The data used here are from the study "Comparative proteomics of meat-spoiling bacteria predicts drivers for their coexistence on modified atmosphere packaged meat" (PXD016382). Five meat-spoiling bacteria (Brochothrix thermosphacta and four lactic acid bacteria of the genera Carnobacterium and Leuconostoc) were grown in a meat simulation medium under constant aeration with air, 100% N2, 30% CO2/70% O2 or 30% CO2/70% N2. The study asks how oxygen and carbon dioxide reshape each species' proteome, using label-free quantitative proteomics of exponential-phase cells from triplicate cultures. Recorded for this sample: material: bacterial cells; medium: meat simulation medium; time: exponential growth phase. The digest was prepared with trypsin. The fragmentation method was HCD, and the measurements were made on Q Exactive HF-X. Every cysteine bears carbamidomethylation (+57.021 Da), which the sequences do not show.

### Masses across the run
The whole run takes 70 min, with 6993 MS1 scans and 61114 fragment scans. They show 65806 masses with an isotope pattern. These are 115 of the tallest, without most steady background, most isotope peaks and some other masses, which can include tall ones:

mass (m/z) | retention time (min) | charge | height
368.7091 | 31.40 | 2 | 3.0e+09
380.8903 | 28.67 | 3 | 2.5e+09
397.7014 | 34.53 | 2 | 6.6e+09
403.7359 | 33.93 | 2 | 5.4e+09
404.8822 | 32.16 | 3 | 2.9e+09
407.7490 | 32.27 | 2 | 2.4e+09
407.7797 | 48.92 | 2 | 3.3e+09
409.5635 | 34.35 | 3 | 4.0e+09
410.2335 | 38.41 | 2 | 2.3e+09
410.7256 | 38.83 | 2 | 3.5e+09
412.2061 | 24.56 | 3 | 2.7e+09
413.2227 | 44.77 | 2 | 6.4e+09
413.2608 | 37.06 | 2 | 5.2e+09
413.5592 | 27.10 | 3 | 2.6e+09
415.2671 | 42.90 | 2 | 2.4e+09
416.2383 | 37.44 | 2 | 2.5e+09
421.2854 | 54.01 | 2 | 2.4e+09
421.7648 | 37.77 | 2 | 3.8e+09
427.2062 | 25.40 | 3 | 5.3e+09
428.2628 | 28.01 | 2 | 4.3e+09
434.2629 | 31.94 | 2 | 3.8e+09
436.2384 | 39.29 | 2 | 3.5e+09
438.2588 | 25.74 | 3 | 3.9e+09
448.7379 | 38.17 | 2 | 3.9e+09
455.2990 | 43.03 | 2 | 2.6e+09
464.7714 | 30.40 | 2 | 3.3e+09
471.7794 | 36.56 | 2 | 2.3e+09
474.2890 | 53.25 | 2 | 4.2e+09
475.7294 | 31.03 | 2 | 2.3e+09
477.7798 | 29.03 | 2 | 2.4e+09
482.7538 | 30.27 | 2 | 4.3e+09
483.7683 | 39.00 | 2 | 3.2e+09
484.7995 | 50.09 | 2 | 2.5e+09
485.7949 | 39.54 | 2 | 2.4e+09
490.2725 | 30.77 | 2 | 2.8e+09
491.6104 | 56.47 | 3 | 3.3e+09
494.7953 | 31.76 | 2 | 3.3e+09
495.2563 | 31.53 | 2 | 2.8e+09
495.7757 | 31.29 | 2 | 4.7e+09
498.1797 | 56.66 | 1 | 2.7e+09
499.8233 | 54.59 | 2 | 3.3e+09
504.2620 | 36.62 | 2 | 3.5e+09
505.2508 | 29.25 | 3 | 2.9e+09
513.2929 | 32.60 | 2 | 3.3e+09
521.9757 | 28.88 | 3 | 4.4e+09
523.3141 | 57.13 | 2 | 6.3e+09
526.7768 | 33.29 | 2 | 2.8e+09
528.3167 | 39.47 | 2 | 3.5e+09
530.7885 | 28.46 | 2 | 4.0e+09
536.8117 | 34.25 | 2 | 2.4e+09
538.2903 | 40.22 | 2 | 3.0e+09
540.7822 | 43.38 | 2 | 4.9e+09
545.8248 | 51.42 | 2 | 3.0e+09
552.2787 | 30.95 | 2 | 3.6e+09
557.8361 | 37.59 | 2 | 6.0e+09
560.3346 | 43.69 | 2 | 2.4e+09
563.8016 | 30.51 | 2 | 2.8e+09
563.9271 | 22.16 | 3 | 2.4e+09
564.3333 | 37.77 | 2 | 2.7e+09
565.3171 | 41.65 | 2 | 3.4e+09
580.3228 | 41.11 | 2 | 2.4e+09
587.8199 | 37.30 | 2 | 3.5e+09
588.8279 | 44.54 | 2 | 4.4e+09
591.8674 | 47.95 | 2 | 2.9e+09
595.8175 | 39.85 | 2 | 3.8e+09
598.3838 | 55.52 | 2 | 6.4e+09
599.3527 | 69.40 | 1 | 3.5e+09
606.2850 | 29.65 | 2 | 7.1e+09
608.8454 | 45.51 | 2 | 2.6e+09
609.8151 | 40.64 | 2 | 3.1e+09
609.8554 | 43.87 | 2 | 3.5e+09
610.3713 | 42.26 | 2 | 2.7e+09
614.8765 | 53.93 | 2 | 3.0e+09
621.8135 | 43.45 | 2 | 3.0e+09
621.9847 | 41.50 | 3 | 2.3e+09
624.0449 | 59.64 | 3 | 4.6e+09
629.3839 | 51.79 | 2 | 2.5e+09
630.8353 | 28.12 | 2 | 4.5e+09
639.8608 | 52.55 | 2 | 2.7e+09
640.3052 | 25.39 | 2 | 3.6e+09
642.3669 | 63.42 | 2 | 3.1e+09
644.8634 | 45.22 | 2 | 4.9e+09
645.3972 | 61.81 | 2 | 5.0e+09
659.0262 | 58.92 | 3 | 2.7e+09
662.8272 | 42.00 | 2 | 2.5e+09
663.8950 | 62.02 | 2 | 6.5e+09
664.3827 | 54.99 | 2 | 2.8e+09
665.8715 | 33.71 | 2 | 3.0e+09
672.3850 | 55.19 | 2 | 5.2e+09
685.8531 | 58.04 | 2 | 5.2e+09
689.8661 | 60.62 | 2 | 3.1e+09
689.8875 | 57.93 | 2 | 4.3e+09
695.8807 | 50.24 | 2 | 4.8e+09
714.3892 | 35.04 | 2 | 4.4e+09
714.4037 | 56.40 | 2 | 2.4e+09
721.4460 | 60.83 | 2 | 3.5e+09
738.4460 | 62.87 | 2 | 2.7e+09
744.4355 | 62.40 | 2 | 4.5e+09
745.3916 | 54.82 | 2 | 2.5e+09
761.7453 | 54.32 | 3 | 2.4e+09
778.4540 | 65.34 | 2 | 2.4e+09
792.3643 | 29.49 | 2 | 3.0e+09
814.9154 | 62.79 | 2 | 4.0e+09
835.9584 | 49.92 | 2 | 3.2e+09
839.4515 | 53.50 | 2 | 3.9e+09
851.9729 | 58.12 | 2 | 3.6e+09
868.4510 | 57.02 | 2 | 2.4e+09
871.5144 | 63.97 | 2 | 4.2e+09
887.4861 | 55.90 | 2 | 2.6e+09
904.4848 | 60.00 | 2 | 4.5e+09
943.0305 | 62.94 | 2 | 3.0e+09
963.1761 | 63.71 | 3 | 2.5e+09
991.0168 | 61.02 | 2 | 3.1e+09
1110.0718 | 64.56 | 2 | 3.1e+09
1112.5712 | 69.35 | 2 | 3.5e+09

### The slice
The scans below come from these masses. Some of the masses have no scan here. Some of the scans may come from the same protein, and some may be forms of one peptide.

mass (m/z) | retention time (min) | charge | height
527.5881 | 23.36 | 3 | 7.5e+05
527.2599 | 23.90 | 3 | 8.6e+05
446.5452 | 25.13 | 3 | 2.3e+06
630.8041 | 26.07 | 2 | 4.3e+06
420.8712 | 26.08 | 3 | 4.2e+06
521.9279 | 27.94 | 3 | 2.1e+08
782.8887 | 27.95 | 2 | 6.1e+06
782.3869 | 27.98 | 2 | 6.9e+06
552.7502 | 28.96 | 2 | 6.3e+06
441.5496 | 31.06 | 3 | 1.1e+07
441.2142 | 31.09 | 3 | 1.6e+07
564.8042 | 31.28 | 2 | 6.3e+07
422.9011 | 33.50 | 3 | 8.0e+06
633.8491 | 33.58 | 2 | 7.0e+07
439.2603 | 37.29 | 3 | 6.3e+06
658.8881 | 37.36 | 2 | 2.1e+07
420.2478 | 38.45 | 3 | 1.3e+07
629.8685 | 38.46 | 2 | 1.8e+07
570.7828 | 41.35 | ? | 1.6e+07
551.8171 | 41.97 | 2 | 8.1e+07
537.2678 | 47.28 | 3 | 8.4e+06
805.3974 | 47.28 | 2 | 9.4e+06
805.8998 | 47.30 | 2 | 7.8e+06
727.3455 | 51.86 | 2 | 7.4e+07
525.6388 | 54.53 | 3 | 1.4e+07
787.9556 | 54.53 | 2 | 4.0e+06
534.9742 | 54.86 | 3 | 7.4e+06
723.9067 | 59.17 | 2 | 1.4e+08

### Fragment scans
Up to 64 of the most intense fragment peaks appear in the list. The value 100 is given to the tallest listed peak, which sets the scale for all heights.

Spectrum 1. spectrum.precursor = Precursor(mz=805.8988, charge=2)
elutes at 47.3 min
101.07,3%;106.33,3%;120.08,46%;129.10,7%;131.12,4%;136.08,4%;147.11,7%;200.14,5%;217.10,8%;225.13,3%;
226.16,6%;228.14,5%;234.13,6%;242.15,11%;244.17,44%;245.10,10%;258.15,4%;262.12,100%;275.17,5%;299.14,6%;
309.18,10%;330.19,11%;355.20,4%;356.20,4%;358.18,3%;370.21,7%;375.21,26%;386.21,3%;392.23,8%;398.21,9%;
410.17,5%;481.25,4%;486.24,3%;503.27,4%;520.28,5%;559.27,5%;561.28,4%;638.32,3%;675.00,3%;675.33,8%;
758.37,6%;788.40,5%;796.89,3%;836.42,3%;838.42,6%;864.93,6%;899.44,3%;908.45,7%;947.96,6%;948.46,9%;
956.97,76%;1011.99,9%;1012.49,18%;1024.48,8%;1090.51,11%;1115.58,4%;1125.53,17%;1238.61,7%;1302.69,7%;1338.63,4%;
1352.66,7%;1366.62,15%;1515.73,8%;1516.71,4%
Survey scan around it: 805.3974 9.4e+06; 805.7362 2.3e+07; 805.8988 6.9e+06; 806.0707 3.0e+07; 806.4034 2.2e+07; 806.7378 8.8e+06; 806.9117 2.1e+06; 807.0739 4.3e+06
First choice: RWSEPATFDFEPK selected as M+1, 0.70
Peak labels:
147.11 y1
244.17 y2
520.28 y4
559.27 b4
1090.51 b9
1366.62 b11
129.10 y1-H2O
226.16 y2-H2O
355.20 y3-H2O
638.32 b5-H2O
1338.63 a11
120.08 imm F

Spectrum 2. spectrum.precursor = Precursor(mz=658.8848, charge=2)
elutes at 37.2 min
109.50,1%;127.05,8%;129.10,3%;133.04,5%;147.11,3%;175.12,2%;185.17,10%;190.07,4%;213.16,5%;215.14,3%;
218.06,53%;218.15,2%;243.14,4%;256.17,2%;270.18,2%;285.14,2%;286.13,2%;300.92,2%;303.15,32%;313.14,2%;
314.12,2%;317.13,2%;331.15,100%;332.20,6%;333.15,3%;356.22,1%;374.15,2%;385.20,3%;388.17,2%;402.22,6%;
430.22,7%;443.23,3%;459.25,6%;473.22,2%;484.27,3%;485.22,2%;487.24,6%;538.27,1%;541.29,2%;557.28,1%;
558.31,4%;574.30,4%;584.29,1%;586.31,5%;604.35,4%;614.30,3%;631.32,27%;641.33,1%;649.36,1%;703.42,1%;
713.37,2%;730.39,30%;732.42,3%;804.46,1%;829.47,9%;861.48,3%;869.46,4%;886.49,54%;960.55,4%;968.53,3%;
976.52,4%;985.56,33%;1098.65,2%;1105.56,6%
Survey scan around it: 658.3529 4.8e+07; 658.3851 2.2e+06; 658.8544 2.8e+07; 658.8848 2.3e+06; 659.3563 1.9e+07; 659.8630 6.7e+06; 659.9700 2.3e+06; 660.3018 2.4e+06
First choice: ELIVETENLKK selected as M+1, 0.35
Peak labels:
147.11 y1
861.48 y7
960.55 y8
243.14 b2
356.22 b3
129.10 y1-H2O
215.14 a2

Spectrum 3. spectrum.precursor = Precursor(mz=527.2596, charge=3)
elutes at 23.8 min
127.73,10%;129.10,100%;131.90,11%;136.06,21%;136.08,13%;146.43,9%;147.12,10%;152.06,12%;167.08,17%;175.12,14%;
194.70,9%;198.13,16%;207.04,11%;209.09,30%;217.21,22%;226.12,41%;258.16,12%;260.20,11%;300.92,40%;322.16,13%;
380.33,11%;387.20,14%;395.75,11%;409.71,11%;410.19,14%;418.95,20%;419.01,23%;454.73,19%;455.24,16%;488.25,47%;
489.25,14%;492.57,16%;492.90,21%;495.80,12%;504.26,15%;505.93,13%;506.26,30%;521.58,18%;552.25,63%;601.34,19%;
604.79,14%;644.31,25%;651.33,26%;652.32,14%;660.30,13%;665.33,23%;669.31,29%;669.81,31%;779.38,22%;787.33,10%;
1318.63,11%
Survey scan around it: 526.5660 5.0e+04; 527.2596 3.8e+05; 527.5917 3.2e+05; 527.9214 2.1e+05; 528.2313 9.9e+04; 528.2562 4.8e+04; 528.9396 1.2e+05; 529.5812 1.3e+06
First choice: NKENADDKITEM[+15.9949]R, 0.99
Peak labels:
175.12 y1
322.16 y2
552.25 y4
665.33 y5
454.73 y7^2
604.79 y10^2
669.31 y11^2
787.33 b7
258.16 y2-CH4SO
387.20 y3-CH4SO
488.25 y4-CH4SO
601.34 y5-CH4SO
660.30 y11-H2O^2
226.12 b2-NH3
521.58 parent-NH3^3
669.81 y11^2 13C

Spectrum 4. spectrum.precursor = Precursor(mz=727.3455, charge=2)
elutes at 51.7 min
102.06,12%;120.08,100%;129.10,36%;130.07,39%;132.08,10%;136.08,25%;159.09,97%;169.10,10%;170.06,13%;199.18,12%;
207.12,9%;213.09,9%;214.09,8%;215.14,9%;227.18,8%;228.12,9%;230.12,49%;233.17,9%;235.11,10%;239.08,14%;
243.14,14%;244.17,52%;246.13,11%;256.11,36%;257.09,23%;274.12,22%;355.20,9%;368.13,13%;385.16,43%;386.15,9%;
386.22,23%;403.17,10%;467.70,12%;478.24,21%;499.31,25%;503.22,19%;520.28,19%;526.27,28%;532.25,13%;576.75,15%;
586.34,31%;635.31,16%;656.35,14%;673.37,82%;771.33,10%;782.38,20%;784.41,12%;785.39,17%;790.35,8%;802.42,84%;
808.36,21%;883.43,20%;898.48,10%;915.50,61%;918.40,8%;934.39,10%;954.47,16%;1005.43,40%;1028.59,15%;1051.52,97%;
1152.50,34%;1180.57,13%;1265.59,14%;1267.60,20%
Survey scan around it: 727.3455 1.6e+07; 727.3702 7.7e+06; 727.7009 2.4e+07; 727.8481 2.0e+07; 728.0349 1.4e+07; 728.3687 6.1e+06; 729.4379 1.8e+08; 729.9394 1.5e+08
First choice: WSEPATFDFEPK, 0.99
Peak labels:
244.17 y2
520.28 y4
635.31 y5
782.38 y6
883.43 y7
954.47 y8
1051.52 y9
526.27 y9^2
1180.57 y10
1267.60 y11
274.12 b2
403.17 b3
129.10 y1-H2O
355.20 y3-H2O
256.11 b2-H2O
385.16 b3-H2O
246.13 a2
169.10 PA internal
532.25 PATFD internal
102.06 imm E
120.08 imm F
159.09 imm W

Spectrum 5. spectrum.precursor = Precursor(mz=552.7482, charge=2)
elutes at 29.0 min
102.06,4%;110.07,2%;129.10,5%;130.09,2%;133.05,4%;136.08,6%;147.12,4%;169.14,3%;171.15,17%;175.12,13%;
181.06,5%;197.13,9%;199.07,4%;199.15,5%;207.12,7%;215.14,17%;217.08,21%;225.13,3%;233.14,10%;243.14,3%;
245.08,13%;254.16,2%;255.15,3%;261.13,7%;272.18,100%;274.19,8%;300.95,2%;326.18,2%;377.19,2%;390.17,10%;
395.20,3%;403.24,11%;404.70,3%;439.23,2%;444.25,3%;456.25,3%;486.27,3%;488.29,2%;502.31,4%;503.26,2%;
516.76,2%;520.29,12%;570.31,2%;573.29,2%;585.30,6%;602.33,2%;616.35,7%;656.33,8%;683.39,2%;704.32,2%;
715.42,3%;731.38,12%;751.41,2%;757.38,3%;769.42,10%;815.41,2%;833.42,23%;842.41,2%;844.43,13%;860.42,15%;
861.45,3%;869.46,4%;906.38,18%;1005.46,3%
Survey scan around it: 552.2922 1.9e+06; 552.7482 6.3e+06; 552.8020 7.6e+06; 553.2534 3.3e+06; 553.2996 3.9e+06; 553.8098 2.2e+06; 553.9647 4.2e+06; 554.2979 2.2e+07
First choice: DEEDNVEVR, 0.90
Peak labels:
175.12 y1
274.19 y2
403.24 y3
502.31 y4
616.35 y5
731.38 y6
860.42 y7
245.08 b2
842.41 y7-H2O
217.08 a2
102.06 imm E
Probably mixed in: M[+15.9949]IEISKDPR (2+), giving b2 261.13, y2 272.18, b3 390.17, y5 602.33, y6 715.42, b7 833.42

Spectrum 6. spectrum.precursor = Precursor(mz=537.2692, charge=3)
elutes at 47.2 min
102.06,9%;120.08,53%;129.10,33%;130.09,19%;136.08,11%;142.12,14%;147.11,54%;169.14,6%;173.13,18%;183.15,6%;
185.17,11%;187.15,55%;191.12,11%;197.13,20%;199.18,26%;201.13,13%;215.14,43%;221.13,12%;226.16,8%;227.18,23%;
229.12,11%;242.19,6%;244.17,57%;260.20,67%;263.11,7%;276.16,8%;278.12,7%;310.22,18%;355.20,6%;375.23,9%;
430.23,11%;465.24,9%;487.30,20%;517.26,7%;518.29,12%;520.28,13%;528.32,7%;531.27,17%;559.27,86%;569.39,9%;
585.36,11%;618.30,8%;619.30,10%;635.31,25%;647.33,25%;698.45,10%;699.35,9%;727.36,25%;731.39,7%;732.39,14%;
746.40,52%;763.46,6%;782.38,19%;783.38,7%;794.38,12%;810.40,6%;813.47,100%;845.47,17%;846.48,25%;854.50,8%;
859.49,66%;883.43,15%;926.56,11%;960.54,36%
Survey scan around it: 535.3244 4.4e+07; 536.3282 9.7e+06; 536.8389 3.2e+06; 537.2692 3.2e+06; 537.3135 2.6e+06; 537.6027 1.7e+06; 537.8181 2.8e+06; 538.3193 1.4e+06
Relative to scan 4, this peptide measures about 156.11 Da heavier. The peaks in common include scan 4's y2, y4, y5, y6 and y7. Moved by the same mass: that scan's b2 to 430.23 (b3 here), b3 to 559.27 (b4 here).
First choice: RWSEPATFDFEPK, 0.99
Peak labels:
147.11 y1
244.17 y2
520.28 y4
635.31 y5
782.38 y6
883.43 y7
430.23 b3
559.27 b4
727.36 b6
619.30 b10^2
129.10 y1-H2O
130.09 y1-NH3
226.16 y2-H2O
355.20 y3-H2O
517.26 y9-H2O^2
810.40 b7-H2O
102.06 imm E
120.08 imm F
Probably mixed in: ITIVELEEK (2+), giving b2 215.14, y2 276.16, y4 518.29, y5 647.33, y6 746.40, y7 859.49, y8 960.54

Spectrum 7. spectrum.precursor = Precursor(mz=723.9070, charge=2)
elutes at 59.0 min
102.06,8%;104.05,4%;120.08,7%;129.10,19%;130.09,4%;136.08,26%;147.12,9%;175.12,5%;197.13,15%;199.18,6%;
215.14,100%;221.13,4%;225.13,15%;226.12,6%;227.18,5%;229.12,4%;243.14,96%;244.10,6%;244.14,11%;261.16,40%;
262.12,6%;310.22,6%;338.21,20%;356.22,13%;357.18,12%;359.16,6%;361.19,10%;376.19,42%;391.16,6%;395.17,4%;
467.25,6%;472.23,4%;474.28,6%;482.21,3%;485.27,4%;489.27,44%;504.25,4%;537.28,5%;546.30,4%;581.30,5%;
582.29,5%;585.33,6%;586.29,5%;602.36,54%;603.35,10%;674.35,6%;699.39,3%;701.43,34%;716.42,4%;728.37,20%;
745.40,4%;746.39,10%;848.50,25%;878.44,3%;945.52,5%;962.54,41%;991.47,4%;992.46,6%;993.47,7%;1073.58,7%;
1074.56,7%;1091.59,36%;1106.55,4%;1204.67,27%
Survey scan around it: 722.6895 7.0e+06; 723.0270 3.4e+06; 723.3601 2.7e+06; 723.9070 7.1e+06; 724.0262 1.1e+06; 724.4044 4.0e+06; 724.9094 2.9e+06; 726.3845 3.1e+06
First choice: ELLENFVLLDNK, 0.99
Peak labels:
147.12 y1
261.16 y2
376.19 y3
489.27 y4
602.36 y5
701.43 y6
848.50 y7
962.54 y8
1091.59 y9
546.30 y9^2
1204.67 y10
243.14 b2
356.22 b3
485.27 b4
129.10 y1-H2O
130.09 y1-NH3
359.16 y3-NH3
945.52 y8-NH3
1073.58 y9-H2O
1074.56 y9-NH3
225.13 b2-H2O
338.21 b3-H2O
467.25 b4-H2O
581.30 b5-H2O
582.29 b5-NH3
728.37 b6-H2O
102.06 a1
215.14 a2
199.18 LL-CO internal
227.18 LL internal
229.12 LD internal
244.10 EN internal
262.12 NF internal
357.18 LEN internal
361.19 NFV internal
391.16 ENF internal
474.28 NFVL internal
504.25 LENF internal
120.08 imm F

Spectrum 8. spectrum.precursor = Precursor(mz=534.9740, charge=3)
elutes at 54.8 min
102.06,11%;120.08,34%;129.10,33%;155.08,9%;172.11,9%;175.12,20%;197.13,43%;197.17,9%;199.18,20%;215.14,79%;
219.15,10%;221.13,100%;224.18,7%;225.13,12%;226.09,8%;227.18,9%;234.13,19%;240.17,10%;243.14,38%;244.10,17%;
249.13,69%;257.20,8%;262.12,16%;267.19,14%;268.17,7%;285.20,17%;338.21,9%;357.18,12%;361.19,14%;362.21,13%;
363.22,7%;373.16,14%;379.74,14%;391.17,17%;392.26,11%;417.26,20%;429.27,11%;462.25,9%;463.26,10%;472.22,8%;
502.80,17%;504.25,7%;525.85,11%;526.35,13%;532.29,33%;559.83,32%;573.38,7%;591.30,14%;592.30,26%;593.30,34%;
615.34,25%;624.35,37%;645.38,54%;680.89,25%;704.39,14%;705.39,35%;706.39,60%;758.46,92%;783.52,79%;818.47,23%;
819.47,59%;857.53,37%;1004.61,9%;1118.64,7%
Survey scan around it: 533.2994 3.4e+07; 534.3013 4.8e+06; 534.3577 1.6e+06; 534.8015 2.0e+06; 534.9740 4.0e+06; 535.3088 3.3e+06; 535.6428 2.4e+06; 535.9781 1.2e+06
Against scan 7, the neutral mass is about 156.10 Da heavier. Shared peaks include scan 7's b2. Shifted by that mass: that scan's y2 to 417.26 (y3 here), y3 to 532.29 (y4 here), y4 to 645.38 (y5 here), y5 to 758.46 (y6 here), y6 to 857.53 (y7 here).
First choice: ELLENFVLLDNKR, 0.99
Peak labels:
175.12 y1
417.26 y3
532.29 y4
645.38 y5
758.46 y6
379.74 y6^2
857.53 y7
429.27 y7^2
1004.61 y8
502.80 y8^2
1118.64 y9
559.83 y9^2
624.35 y10^2
680.89 y11^2
243.14 b2
615.34 y10-H2O^2
225.13 b2-H2O
338.21 b3-H2O
706.39 b12-NH3^2
102.06 a1
215.14 a2
199.18 LL-CO internal
226.09 EN-H2O internal
227.18 LL internal
234.13 NF-CO internal
244.10 EN internal
262.12 NF internal
357.18 LEN internal
361.19 NFV internal
373.16 ENF-H2O internal
391.17 ENF internal
504.25 LENF internal
120.08 imm F

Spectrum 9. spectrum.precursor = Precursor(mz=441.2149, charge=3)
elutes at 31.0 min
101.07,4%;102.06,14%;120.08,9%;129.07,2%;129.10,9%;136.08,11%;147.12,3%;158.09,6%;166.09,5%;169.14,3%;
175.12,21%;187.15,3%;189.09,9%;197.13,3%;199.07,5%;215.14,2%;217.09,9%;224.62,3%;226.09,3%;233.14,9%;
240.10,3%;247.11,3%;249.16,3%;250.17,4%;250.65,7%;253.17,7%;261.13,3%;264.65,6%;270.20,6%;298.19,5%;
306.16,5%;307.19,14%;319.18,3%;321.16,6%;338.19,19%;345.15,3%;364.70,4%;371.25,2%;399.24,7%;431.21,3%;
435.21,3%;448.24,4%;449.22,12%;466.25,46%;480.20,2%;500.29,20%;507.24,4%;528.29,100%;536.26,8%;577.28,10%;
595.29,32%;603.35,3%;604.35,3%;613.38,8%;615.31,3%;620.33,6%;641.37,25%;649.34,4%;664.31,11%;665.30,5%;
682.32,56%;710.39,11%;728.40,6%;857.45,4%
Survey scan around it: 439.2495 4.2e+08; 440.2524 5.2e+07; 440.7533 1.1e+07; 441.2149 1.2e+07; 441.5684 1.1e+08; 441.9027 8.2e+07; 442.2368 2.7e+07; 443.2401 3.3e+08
First choice: ENADDKITEMR, 0.90
Peak labels:
175.12 y1
306.16 y2
435.21 y3
536.26 y4
649.34 y5
158.09 y1-NH3
226.09 b2-H2O
102.06 a1
Probably mixed in: LREEISEQYR (3+), giving b2 270.20, y2 338.19, b3 399.24, y3 466.25, b4 528.29, y4 595.29, b5 641.37, y5 682.32, b6 728.40, b7 857.45

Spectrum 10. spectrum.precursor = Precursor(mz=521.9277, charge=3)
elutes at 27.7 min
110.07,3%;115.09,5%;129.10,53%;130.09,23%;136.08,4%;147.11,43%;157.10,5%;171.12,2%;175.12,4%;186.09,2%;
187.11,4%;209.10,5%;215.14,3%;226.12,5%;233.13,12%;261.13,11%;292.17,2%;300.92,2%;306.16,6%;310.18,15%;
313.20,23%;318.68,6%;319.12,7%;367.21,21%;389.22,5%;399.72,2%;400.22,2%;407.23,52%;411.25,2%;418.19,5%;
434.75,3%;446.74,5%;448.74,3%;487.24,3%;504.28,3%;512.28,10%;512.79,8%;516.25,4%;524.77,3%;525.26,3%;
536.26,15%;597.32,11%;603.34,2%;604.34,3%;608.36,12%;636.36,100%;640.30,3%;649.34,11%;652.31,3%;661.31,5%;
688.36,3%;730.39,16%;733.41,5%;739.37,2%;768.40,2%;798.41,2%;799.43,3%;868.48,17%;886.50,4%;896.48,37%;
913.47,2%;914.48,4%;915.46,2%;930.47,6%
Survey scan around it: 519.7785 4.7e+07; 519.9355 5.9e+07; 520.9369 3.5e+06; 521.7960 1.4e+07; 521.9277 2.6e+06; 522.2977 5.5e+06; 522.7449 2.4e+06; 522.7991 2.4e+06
Compared with scan 3, the neutral mass is about 16.00 Da lighter. The peaks in common include scan 3's y1. Moved by the same mass, divided by the ion's charge: scan 3's y2 to 306.16, y4 to 536.26, y5 to 649.34, y7^2 to 446.74, y11^2 to 661.31.
First choice: NKENADDKITEMR, 0.90
Peak labels:
175.12 y1
306.16 y2
536.26 y4
649.34 y5
389.22 y6^2
446.74 y7^2
661.31 y11^2
418.19 y3-NH3
652.31 y11-H2O^2
226.12 b2-NH3
516.25 parent-NH3^3
Probably mixed in: GVRPPEPYK (2+), giving y1 147.11, b2 157.10, y2 310.18, b3 313.20, y3 407.23, b6 636.36, y6 730.39, b7 733.41, b8 896.48

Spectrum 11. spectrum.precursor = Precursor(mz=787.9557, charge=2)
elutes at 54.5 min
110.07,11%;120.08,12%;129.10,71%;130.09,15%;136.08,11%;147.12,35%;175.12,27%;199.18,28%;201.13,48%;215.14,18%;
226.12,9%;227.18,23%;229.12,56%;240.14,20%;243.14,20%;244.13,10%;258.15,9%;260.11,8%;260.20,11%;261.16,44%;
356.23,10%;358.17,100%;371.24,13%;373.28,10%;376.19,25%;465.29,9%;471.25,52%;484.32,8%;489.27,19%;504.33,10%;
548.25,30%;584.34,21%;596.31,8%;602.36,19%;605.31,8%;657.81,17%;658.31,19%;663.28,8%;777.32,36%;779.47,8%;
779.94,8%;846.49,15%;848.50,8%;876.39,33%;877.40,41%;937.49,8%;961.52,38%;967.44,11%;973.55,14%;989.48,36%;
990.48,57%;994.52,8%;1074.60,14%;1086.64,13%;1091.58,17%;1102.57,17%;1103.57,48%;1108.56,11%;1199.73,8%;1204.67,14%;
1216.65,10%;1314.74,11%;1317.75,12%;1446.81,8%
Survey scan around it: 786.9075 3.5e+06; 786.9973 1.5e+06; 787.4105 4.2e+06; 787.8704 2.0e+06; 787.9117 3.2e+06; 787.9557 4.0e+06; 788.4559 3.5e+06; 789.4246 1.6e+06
Compared with scan 7, the neutral mass is about 128.10 Da heavier. Shared peaks include scan 7's y1, y2, y3, y4, y5, y7, y9 and y10. Moved by the same mass: scan 7's b2 to 371.24 (b3 here), b3 to 484.32 (b4 here).
First choice: KELLENFVLLDNK, 0.99
Peak labels:
147.12 y1
261.16 y2
376.19 y3
489.27 y4
602.36 y5
848.50 y7
1091.58 y9
1204.67 y10
1317.75 y11
1446.81 y12
258.15 b2
371.24 b3
484.32 b4
973.55 b8
1086.64 b9
1199.73 b10
1314.74 b11
129.10 y1-H2O
130.09 y1-NH3
244.13 y2-NH3
584.34 y5-H2O
240.14 b2-H2O
356.23 ELL internal
120.08 imm F

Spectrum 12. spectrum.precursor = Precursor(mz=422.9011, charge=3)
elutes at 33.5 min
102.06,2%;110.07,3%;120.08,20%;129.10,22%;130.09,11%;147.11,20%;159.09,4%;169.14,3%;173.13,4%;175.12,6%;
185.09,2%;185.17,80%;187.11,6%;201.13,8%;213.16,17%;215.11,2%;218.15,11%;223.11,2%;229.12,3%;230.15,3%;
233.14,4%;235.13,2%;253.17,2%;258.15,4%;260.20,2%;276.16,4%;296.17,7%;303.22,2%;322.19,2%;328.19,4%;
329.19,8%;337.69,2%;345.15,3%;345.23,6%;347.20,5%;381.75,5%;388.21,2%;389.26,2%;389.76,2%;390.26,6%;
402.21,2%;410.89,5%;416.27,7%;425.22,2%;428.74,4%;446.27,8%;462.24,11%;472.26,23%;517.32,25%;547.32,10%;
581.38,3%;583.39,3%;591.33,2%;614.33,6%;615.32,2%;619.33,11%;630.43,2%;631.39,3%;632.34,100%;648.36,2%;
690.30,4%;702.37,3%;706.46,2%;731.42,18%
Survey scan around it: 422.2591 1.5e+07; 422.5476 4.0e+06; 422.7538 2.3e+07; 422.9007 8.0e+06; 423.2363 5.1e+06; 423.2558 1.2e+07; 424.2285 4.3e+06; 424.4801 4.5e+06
First choice: LRSDFTTVEAK, 0.99
Peak labels:
147.11 y1
218.15 y2
347.20 y3
446.27 y4
547.32 y5
648.36 y6
472.26 b4
619.33 b5
129.10 y1-H2O
130.09 y1-NH3
201.13 y2-NH3
329.19 y3-H2O
253.17 b2-NH3
702.37 b6-H2O
402.21 b7-H2O^2
102.06 imm E
120.08 imm F

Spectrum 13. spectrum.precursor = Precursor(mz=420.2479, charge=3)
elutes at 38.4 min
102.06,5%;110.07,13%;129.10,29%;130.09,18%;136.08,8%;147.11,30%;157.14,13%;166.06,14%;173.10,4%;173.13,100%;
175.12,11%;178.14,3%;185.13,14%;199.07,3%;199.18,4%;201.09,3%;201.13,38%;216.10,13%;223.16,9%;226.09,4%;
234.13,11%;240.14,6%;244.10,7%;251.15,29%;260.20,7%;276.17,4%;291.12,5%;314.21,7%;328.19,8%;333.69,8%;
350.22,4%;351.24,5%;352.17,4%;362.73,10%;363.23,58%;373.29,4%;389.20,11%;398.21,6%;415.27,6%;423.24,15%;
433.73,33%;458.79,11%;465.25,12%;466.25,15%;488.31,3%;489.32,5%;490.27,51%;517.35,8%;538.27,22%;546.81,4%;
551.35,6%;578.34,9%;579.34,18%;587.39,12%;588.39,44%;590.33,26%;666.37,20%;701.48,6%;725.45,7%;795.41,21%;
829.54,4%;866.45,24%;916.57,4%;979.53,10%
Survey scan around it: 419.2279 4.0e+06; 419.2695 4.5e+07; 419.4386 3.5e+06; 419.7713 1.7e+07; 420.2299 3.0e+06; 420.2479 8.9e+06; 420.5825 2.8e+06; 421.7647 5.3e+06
First choice: NEVSGAIATLKR, 0.90
Peak labels:
175.12 y1
517.35 y4
588.39 y5
701.48 y6
351.24 y6^2
829.54 y8
415.27 y8^2
916.57 y9
458.79 y9^2
244.10 b2
226.09 b2-H2O
216.10 a2
102.06 imm E
Probably mixed in: LHVDIIK (2+), giving y1 147.11, b2 251.15, y2 260.20, b3 350.22, y3 373.29, b4 465.25, y4 488.31, b5 578.34, y5 587.39

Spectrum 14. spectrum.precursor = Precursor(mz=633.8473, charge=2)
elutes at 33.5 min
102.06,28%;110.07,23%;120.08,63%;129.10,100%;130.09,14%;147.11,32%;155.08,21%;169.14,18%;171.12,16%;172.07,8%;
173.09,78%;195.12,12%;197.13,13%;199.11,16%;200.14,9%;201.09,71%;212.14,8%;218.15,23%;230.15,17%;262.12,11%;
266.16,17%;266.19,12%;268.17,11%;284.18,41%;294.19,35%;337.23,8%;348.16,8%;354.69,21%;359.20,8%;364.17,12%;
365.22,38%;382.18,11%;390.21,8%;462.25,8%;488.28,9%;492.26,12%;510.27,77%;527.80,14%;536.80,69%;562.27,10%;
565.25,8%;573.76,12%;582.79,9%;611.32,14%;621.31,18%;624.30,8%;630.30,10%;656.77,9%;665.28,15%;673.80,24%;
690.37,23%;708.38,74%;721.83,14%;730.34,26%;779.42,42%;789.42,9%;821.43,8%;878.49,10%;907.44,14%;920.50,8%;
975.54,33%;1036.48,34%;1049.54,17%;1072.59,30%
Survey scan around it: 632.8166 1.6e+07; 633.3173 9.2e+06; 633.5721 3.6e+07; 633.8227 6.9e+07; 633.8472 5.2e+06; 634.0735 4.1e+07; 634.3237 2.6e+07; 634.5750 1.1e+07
First choice: LRSDFTTVEAK, 0.90
Peak labels:
147.11 y1
218.15 y2
821.43 b7
1049.54 b9
130.09 y1-NH3
120.08 imm F

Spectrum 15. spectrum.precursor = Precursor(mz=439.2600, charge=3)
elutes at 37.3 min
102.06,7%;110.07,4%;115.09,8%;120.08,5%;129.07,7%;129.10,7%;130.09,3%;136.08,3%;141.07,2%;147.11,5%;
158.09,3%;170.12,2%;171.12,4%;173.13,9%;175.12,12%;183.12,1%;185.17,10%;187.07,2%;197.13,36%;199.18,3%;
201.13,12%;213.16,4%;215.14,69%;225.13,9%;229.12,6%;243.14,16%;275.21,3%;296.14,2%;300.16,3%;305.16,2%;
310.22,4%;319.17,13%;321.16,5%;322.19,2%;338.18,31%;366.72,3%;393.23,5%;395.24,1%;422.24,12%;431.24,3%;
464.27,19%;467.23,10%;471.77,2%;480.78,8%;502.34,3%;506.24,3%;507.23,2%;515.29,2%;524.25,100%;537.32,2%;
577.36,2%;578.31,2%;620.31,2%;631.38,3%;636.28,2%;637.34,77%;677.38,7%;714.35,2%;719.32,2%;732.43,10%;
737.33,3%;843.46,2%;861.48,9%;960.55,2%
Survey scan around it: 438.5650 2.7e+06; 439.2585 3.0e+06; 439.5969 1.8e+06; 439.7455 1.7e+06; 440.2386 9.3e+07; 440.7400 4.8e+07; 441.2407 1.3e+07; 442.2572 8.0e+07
First choice: ELIVETENLKK, 0.99
Peak labels:
147.11 y1
275.21 y2
502.34 y4
631.38 y5
732.43 y6
366.72 y6^2
861.48 y7
431.24 y7^2
960.55 y8
480.78 y8^2
537.32 y9^2
243.14 b2
129.10 y1-H2O
130.09 y1-NH3
843.46 y7-H2O
422.24 y7-H2O^2
471.77 y8-H2O^2
225.13 b2-H2O
102.06 a1
215.14 a2
Probably mixed in: GTHPENTLAAFR (3+), giving y1 175.12, b3 296.14, y2 322.19, y3 393.23, y4 464.27, b6 636.28, b7 737.33

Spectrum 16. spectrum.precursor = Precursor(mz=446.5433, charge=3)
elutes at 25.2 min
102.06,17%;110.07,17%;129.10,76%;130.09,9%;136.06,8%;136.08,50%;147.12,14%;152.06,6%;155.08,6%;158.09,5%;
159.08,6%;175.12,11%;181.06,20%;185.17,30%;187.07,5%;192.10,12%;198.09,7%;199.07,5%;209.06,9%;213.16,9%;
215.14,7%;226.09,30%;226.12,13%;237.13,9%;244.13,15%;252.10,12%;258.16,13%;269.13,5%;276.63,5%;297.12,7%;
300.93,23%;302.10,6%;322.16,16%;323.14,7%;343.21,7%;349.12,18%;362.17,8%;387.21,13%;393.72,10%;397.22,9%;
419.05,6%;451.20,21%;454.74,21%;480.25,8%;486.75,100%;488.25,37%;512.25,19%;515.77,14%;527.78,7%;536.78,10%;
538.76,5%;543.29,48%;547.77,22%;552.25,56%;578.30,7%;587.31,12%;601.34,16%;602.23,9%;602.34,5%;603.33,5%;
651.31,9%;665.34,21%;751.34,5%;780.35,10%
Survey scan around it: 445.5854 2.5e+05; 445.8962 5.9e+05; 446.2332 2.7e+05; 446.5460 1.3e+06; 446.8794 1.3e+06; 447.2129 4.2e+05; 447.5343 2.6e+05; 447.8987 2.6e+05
Compared with scan 9, the neutral mass is about 15.99 Da heavier. Shared peaks include that scan's y1. Moved by the same mass: that scan's y2 to 322.16, y3 to 451.20, y4 to 552.25, y5 to 665.34.
First choice: ENADDKITEM[+15.9949]R, 0.99
Peak labels:
175.12 y1
322.16 y2
451.20 y3
552.25 y4
276.63 y4^2
665.34 y5
397.22 y6^2
454.74 y7^2
512.25 y8^2
547.77 y9^2
158.09 y1-NH3
258.16 y2-CH4SO
387.21 y3-CH4SO
488.25 y4-CH4SO
601.34 y5-CH4SO
480.25 y8-CH4SO^2
515.77 y9-CH4SO^2
538.76 y9-H2O^2
226.09 b2-H2O
297.12 b3-H2O
102.06 a1
302.10 ADD internal

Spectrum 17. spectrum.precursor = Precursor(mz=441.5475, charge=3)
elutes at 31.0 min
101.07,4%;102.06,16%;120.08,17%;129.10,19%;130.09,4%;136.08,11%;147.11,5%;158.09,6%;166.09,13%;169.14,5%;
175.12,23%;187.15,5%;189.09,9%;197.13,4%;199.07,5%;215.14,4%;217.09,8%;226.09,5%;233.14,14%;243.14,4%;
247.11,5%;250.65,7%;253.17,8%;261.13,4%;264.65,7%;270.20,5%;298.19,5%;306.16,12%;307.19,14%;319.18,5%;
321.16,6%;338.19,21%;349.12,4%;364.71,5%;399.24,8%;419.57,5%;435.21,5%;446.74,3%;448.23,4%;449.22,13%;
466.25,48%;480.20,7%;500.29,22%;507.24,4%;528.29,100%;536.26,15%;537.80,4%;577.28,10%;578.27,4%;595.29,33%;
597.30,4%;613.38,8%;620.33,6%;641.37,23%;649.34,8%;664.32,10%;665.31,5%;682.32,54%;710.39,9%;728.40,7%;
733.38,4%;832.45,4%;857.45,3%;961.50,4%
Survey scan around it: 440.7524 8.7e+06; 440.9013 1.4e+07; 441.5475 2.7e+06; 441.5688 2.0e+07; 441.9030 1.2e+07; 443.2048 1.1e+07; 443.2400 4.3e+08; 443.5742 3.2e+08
First choice: ENADDKITEMR selected as M+1, 0.90
Peak labels:
175.12 y1
306.16 y2
435.21 y3
536.26 y4
649.34 y5
446.74 y7^2
158.09 y1-NH3
226.09 b2-H2O
102.06 a1

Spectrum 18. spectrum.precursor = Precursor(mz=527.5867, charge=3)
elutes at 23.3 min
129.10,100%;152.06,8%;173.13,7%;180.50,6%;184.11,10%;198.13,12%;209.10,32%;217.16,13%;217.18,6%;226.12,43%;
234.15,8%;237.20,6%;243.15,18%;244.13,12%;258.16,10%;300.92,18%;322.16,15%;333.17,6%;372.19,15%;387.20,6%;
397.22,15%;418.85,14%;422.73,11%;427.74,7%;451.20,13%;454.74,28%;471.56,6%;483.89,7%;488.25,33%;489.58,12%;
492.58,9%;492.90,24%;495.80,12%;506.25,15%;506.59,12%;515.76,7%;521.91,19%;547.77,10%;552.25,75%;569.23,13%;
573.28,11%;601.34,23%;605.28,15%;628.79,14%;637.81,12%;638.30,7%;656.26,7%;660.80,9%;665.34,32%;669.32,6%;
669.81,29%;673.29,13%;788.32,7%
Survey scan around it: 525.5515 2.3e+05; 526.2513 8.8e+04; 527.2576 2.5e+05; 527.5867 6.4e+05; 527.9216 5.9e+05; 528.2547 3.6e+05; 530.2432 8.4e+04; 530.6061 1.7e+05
Against scan 3, the neutral mass is about 0.98 Da heavier. The peaks in common include that scan's y2, y4, y5 and y7^2. Moved by the same mass, divided by the ion's charge: scan 3's b7 to 788.32, y10^2 to 605.28, y11^2 to 669.81.
First choice: NKEN[+0.9840]ADDKITEM[+15.9949]R, 0.98
Peak labels:
322.16 y2
451.20 y3
552.25 y4
665.34 y5
333.17 y5^2
397.22 y6^2
454.74 y7^2
547.77 y9^2
605.28 y10^2
669.81 y11^2
243.15 b2
372.19 b3
673.29 b6
788.32 b7
258.16 y2-CH4SO
387.20 y3-CH4SO
488.25 y4-CH4SO
601.34 y5-CH4SO
422.73 y7-CH4SO^2
573.28 y10-CH4SO^2
660.80 y11-H2O^2
226.12 b2-NH3
656.26 b6-NH3
506.25 b9-H2O^2
521.91 parent-NH3^3
244.13 DK internal

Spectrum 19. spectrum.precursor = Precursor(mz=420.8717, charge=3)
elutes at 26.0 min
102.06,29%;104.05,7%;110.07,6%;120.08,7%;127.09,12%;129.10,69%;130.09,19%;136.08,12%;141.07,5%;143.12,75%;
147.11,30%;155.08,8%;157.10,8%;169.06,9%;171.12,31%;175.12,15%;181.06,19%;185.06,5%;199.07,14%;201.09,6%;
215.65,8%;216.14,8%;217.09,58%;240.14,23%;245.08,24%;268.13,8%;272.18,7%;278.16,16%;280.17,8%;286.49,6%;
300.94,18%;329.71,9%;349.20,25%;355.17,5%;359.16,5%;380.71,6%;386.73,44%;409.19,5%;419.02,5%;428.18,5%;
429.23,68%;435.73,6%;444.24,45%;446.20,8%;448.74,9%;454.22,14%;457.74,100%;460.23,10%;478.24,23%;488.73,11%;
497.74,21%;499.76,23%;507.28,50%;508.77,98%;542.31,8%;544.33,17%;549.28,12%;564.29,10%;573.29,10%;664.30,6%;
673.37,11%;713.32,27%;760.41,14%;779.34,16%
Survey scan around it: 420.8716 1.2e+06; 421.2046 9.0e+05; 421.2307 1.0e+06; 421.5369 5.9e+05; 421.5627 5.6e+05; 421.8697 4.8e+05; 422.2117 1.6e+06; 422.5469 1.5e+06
First choice: DEEDNVEVRR, 0.99
Peak labels:
175.12 y1
215.65 y3^2
280.17 y4^2
329.71 y5^2
386.73 y6^2
444.24 y7^2
508.77 y8^2
573.29 y9^2
245.08 b2
542.31 y4-NH3
435.73 y7-NH3^2
499.76 y8-H2O^2
564.29 y9-H2O^2
217.09 a2
102.06 imm E

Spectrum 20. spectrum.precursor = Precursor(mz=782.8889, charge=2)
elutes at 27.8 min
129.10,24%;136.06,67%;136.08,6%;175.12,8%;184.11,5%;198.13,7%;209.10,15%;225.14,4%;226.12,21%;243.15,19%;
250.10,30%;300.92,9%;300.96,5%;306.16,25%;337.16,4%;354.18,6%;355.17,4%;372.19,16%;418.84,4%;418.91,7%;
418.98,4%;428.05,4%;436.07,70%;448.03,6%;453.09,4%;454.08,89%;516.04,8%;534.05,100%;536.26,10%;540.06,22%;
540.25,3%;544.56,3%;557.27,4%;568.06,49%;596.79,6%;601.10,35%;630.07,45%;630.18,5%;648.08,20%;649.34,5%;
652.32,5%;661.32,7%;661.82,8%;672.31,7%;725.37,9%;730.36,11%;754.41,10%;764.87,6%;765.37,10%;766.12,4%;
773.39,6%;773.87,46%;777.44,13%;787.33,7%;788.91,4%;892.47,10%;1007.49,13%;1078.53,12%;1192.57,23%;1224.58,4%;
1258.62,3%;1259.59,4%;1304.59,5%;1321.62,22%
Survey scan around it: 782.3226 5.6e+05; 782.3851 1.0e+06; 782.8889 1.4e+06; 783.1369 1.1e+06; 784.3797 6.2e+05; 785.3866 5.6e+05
First choice: NKENADDKITEMR selected as M+1, 0.99
Peak labels:
175.12 y1
306.16 y2
536.26 y4
649.34 y5
777.44 y6
892.47 y7
1007.49 y8
1078.53 y9
1192.57 y10
596.79 y10^2
1321.62 y11
661.32 y11^2
725.37 y12^2
243.15 b2
372.19 b3
557.27 b5
672.31 b6
787.33 b7
1258.62 b11
1304.59 y11-NH3
652.32 y11-H2O^2
225.14 b2-H2O
226.12 b2-NH3
354.18 b3-H2O
355.17 b3-NH3
540.25 b5-NH3
773.39 parent-H2O^2
773.87 parent-NH3^2
661.82 y11^2 13C

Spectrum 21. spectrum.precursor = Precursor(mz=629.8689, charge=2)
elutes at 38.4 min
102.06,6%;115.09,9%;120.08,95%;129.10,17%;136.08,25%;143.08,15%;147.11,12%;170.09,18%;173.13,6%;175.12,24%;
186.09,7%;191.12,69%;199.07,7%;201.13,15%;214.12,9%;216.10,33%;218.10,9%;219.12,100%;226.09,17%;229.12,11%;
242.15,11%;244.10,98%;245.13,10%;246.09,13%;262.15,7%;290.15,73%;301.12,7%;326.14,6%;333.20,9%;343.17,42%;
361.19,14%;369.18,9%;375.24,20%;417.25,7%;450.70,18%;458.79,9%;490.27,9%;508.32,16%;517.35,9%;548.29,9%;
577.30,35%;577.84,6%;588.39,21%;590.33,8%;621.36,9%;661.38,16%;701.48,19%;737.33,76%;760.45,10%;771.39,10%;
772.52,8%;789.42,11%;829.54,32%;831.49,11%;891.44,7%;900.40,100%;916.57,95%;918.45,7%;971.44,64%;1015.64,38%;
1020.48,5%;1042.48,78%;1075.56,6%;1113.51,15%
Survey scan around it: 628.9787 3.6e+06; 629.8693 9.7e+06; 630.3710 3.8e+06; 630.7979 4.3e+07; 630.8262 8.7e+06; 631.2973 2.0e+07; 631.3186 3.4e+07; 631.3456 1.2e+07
Same neutral mass as scan 13, at another charge and at about the same time. Shared peaks include scan 13's b2, y1, y4, y5, y6, y8, y9 and y9^2.
First choice: NEVSGAIATLKR, 0.99
Peak labels:
175.12 y1
517.35 y4
588.39 y5
701.48 y6
772.52 y7
829.54 y8
916.57 y9
458.79 y9^2
1015.64 y10
508.32 y10^2
244.10 b2
343.17 b3
226.09 b2-H2O
326.14 b3-NH3
216.10 a2
621.36 parent-NH3^2
242.15 GAI internal
102.06 imm E
Probably mixed in: FAAAYCSDLSR (2+), giving b2 219.12, y2 262.15, b3 290.15, b4 361.19, y3 375.24, y4 490.27, y5 577.30, y6 737.33, y7 900.40, y8 971.44, y9 1042.48, y10 1113.51

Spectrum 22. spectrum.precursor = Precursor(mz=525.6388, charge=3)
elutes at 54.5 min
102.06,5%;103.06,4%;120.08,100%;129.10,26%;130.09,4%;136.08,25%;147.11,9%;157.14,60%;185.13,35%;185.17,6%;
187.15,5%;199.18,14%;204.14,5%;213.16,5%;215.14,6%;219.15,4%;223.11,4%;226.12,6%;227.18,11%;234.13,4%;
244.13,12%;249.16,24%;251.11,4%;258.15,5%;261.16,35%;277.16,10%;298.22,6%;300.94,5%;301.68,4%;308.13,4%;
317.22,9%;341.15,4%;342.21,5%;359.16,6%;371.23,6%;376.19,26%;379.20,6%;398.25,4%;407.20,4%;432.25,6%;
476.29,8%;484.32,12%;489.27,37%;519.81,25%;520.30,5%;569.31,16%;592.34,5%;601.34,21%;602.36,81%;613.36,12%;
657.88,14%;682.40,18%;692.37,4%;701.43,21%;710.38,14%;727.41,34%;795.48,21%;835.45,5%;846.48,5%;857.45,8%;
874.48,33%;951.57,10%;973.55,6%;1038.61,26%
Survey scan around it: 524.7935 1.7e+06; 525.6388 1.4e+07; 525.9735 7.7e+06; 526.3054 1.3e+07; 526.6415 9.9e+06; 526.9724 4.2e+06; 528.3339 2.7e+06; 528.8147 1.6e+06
The same neutral mass as scan 11, in a different charge state and at about the same time. Recurring here: scan 11's b3, b4, b8, y1, y2, y3, y4 and y5.
First choice: KELLENFVLLDNK, 0.99
Peak labels:
147.11 y1
261.16 y2
376.19 y3
489.27 y4
602.36 y5
301.68 y5^2
701.43 y6
258.15 b2
371.23 b3
484.32 b4
613.36 b5
727.41 b6
874.48 b7
973.55 b8
657.88 b11^2
129.10 y1-H2O
130.09 y1-NH3
244.13 y2-NH3
359.16 y3-NH3
710.38 b6-NH3
857.45 b7-NH3
846.48 a7
185.17 VL-CO internal
199.18 LL-CO internal
213.16 VL internal
227.18 LL internal
342.21 LLD internal
102.06 imm E
120.08 imm F

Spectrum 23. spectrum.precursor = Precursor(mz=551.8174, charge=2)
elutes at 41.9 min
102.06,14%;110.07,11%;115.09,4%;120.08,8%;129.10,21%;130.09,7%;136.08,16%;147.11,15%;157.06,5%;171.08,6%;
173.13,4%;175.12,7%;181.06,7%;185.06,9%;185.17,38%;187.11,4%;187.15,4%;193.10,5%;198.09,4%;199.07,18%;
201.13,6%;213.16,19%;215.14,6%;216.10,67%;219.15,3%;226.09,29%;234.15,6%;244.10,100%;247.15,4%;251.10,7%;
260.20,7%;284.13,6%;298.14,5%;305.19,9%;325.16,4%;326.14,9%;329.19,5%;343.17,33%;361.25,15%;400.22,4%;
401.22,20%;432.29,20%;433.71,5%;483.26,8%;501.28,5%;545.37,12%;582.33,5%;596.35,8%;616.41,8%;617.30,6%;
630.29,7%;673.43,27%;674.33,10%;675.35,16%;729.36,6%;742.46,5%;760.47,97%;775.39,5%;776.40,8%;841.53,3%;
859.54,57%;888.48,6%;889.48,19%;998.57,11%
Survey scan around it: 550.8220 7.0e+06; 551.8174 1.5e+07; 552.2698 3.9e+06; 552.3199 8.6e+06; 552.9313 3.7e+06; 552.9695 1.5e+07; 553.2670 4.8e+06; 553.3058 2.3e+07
Against scan 13, this peptide measures about 156.10 Da lighter. The peaks in common include that scan's b2. Moved by the same mass: that scan's y4 to 361.25 (y3 here), y5 to 432.29 (y4 here), y6 to 545.37 (y5 here), y8 to 673.43 (y7 here), y9 to 760.47 (y8 here).
First choice: NEVSGAIATLK, 0.99
Peak labels:
147.11 y1
260.20 y2
361.25 y3
432.29 y4
545.37 y5
616.41 y6
673.43 y7
760.47 y8
859.54 y9
244.10 b2
343.17 b3
129.10 y1-H2O
130.09 y1-NH3
742.46 y8-H2O
841.53 y9-H2O
226.09 b2-H2O
325.16 b3-H2O
326.14 b3-NH3
216.10 a2
187.11 VS internal
187.15 TL-CO internal
215.14 TL internal
329.19 SGAI internal
102.06 imm E

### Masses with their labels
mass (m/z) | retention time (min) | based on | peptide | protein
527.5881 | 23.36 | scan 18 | NKEN[+0.9840]ADDKITEM[+15.9949]R | serS
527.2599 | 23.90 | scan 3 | NKENADDKITEM[+15.9949]R | serS
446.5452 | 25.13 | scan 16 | ENADDKITEM[+15.9949]R | serS
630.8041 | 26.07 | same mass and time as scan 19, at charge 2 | DEEDNVEVRR | serS
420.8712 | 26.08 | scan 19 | DEEDNVEVRR | serS
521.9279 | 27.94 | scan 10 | NKENADDKITEMR | serS
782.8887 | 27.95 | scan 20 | NKENADDKITEMR selected as M+1 | serS
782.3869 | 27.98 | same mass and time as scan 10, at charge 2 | NKENADDKITEMR | serS
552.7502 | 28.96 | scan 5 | DEEDNVEVR | serS
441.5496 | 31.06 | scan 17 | ENADDKITEMR selected as M+1 | serS
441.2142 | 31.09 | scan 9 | ENADDKITEMR | serS
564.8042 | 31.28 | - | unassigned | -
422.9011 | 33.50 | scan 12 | LRSDFTTVEAK | serS
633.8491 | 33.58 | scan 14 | LRSDFTTVEAK | serS
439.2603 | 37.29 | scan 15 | ELIVETENLKK | serS
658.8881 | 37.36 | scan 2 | ELIVETENLKK selected as M+1 (only a guess) | serS, if the peptide is right
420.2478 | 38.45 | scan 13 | NEVSGAIATLKR | serS
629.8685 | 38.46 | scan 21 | NEVSGAIATLKR | serS
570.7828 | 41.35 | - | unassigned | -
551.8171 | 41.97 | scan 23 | NEVSGAIATLK | serS
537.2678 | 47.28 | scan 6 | RWSEPATFDFEPK | serS
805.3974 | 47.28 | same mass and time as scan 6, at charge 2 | RWSEPATFDFEPK | serS
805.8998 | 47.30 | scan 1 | RWSEPATFDFEPK selected as M+1 (uncertain) | serS, if the peptide is right
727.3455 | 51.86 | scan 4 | WSEPATFDFEPK | serS
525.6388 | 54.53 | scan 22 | KELLENFVLLDNK | serS
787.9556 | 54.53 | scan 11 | KELLENFVLLDNK | serS
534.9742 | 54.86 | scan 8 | ELLENFVLLDNKR | serS
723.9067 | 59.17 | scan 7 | ELLENFVLLDNK | serS

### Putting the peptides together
- Scans 3, 4, 5, 6, 7, 8, 9, 10, 11, 12, 13, 14, 15, 16, 17, 18, 19, 20, 21, 22 and 23: 13 peptides of Serine--tRNA ligase (serS, A0A2R8A418). These scans cover residues 7-17, 25-38, 40-50, 53-77 and 117-138 of its 426 residues. Scans 1 and 2 may belong here too.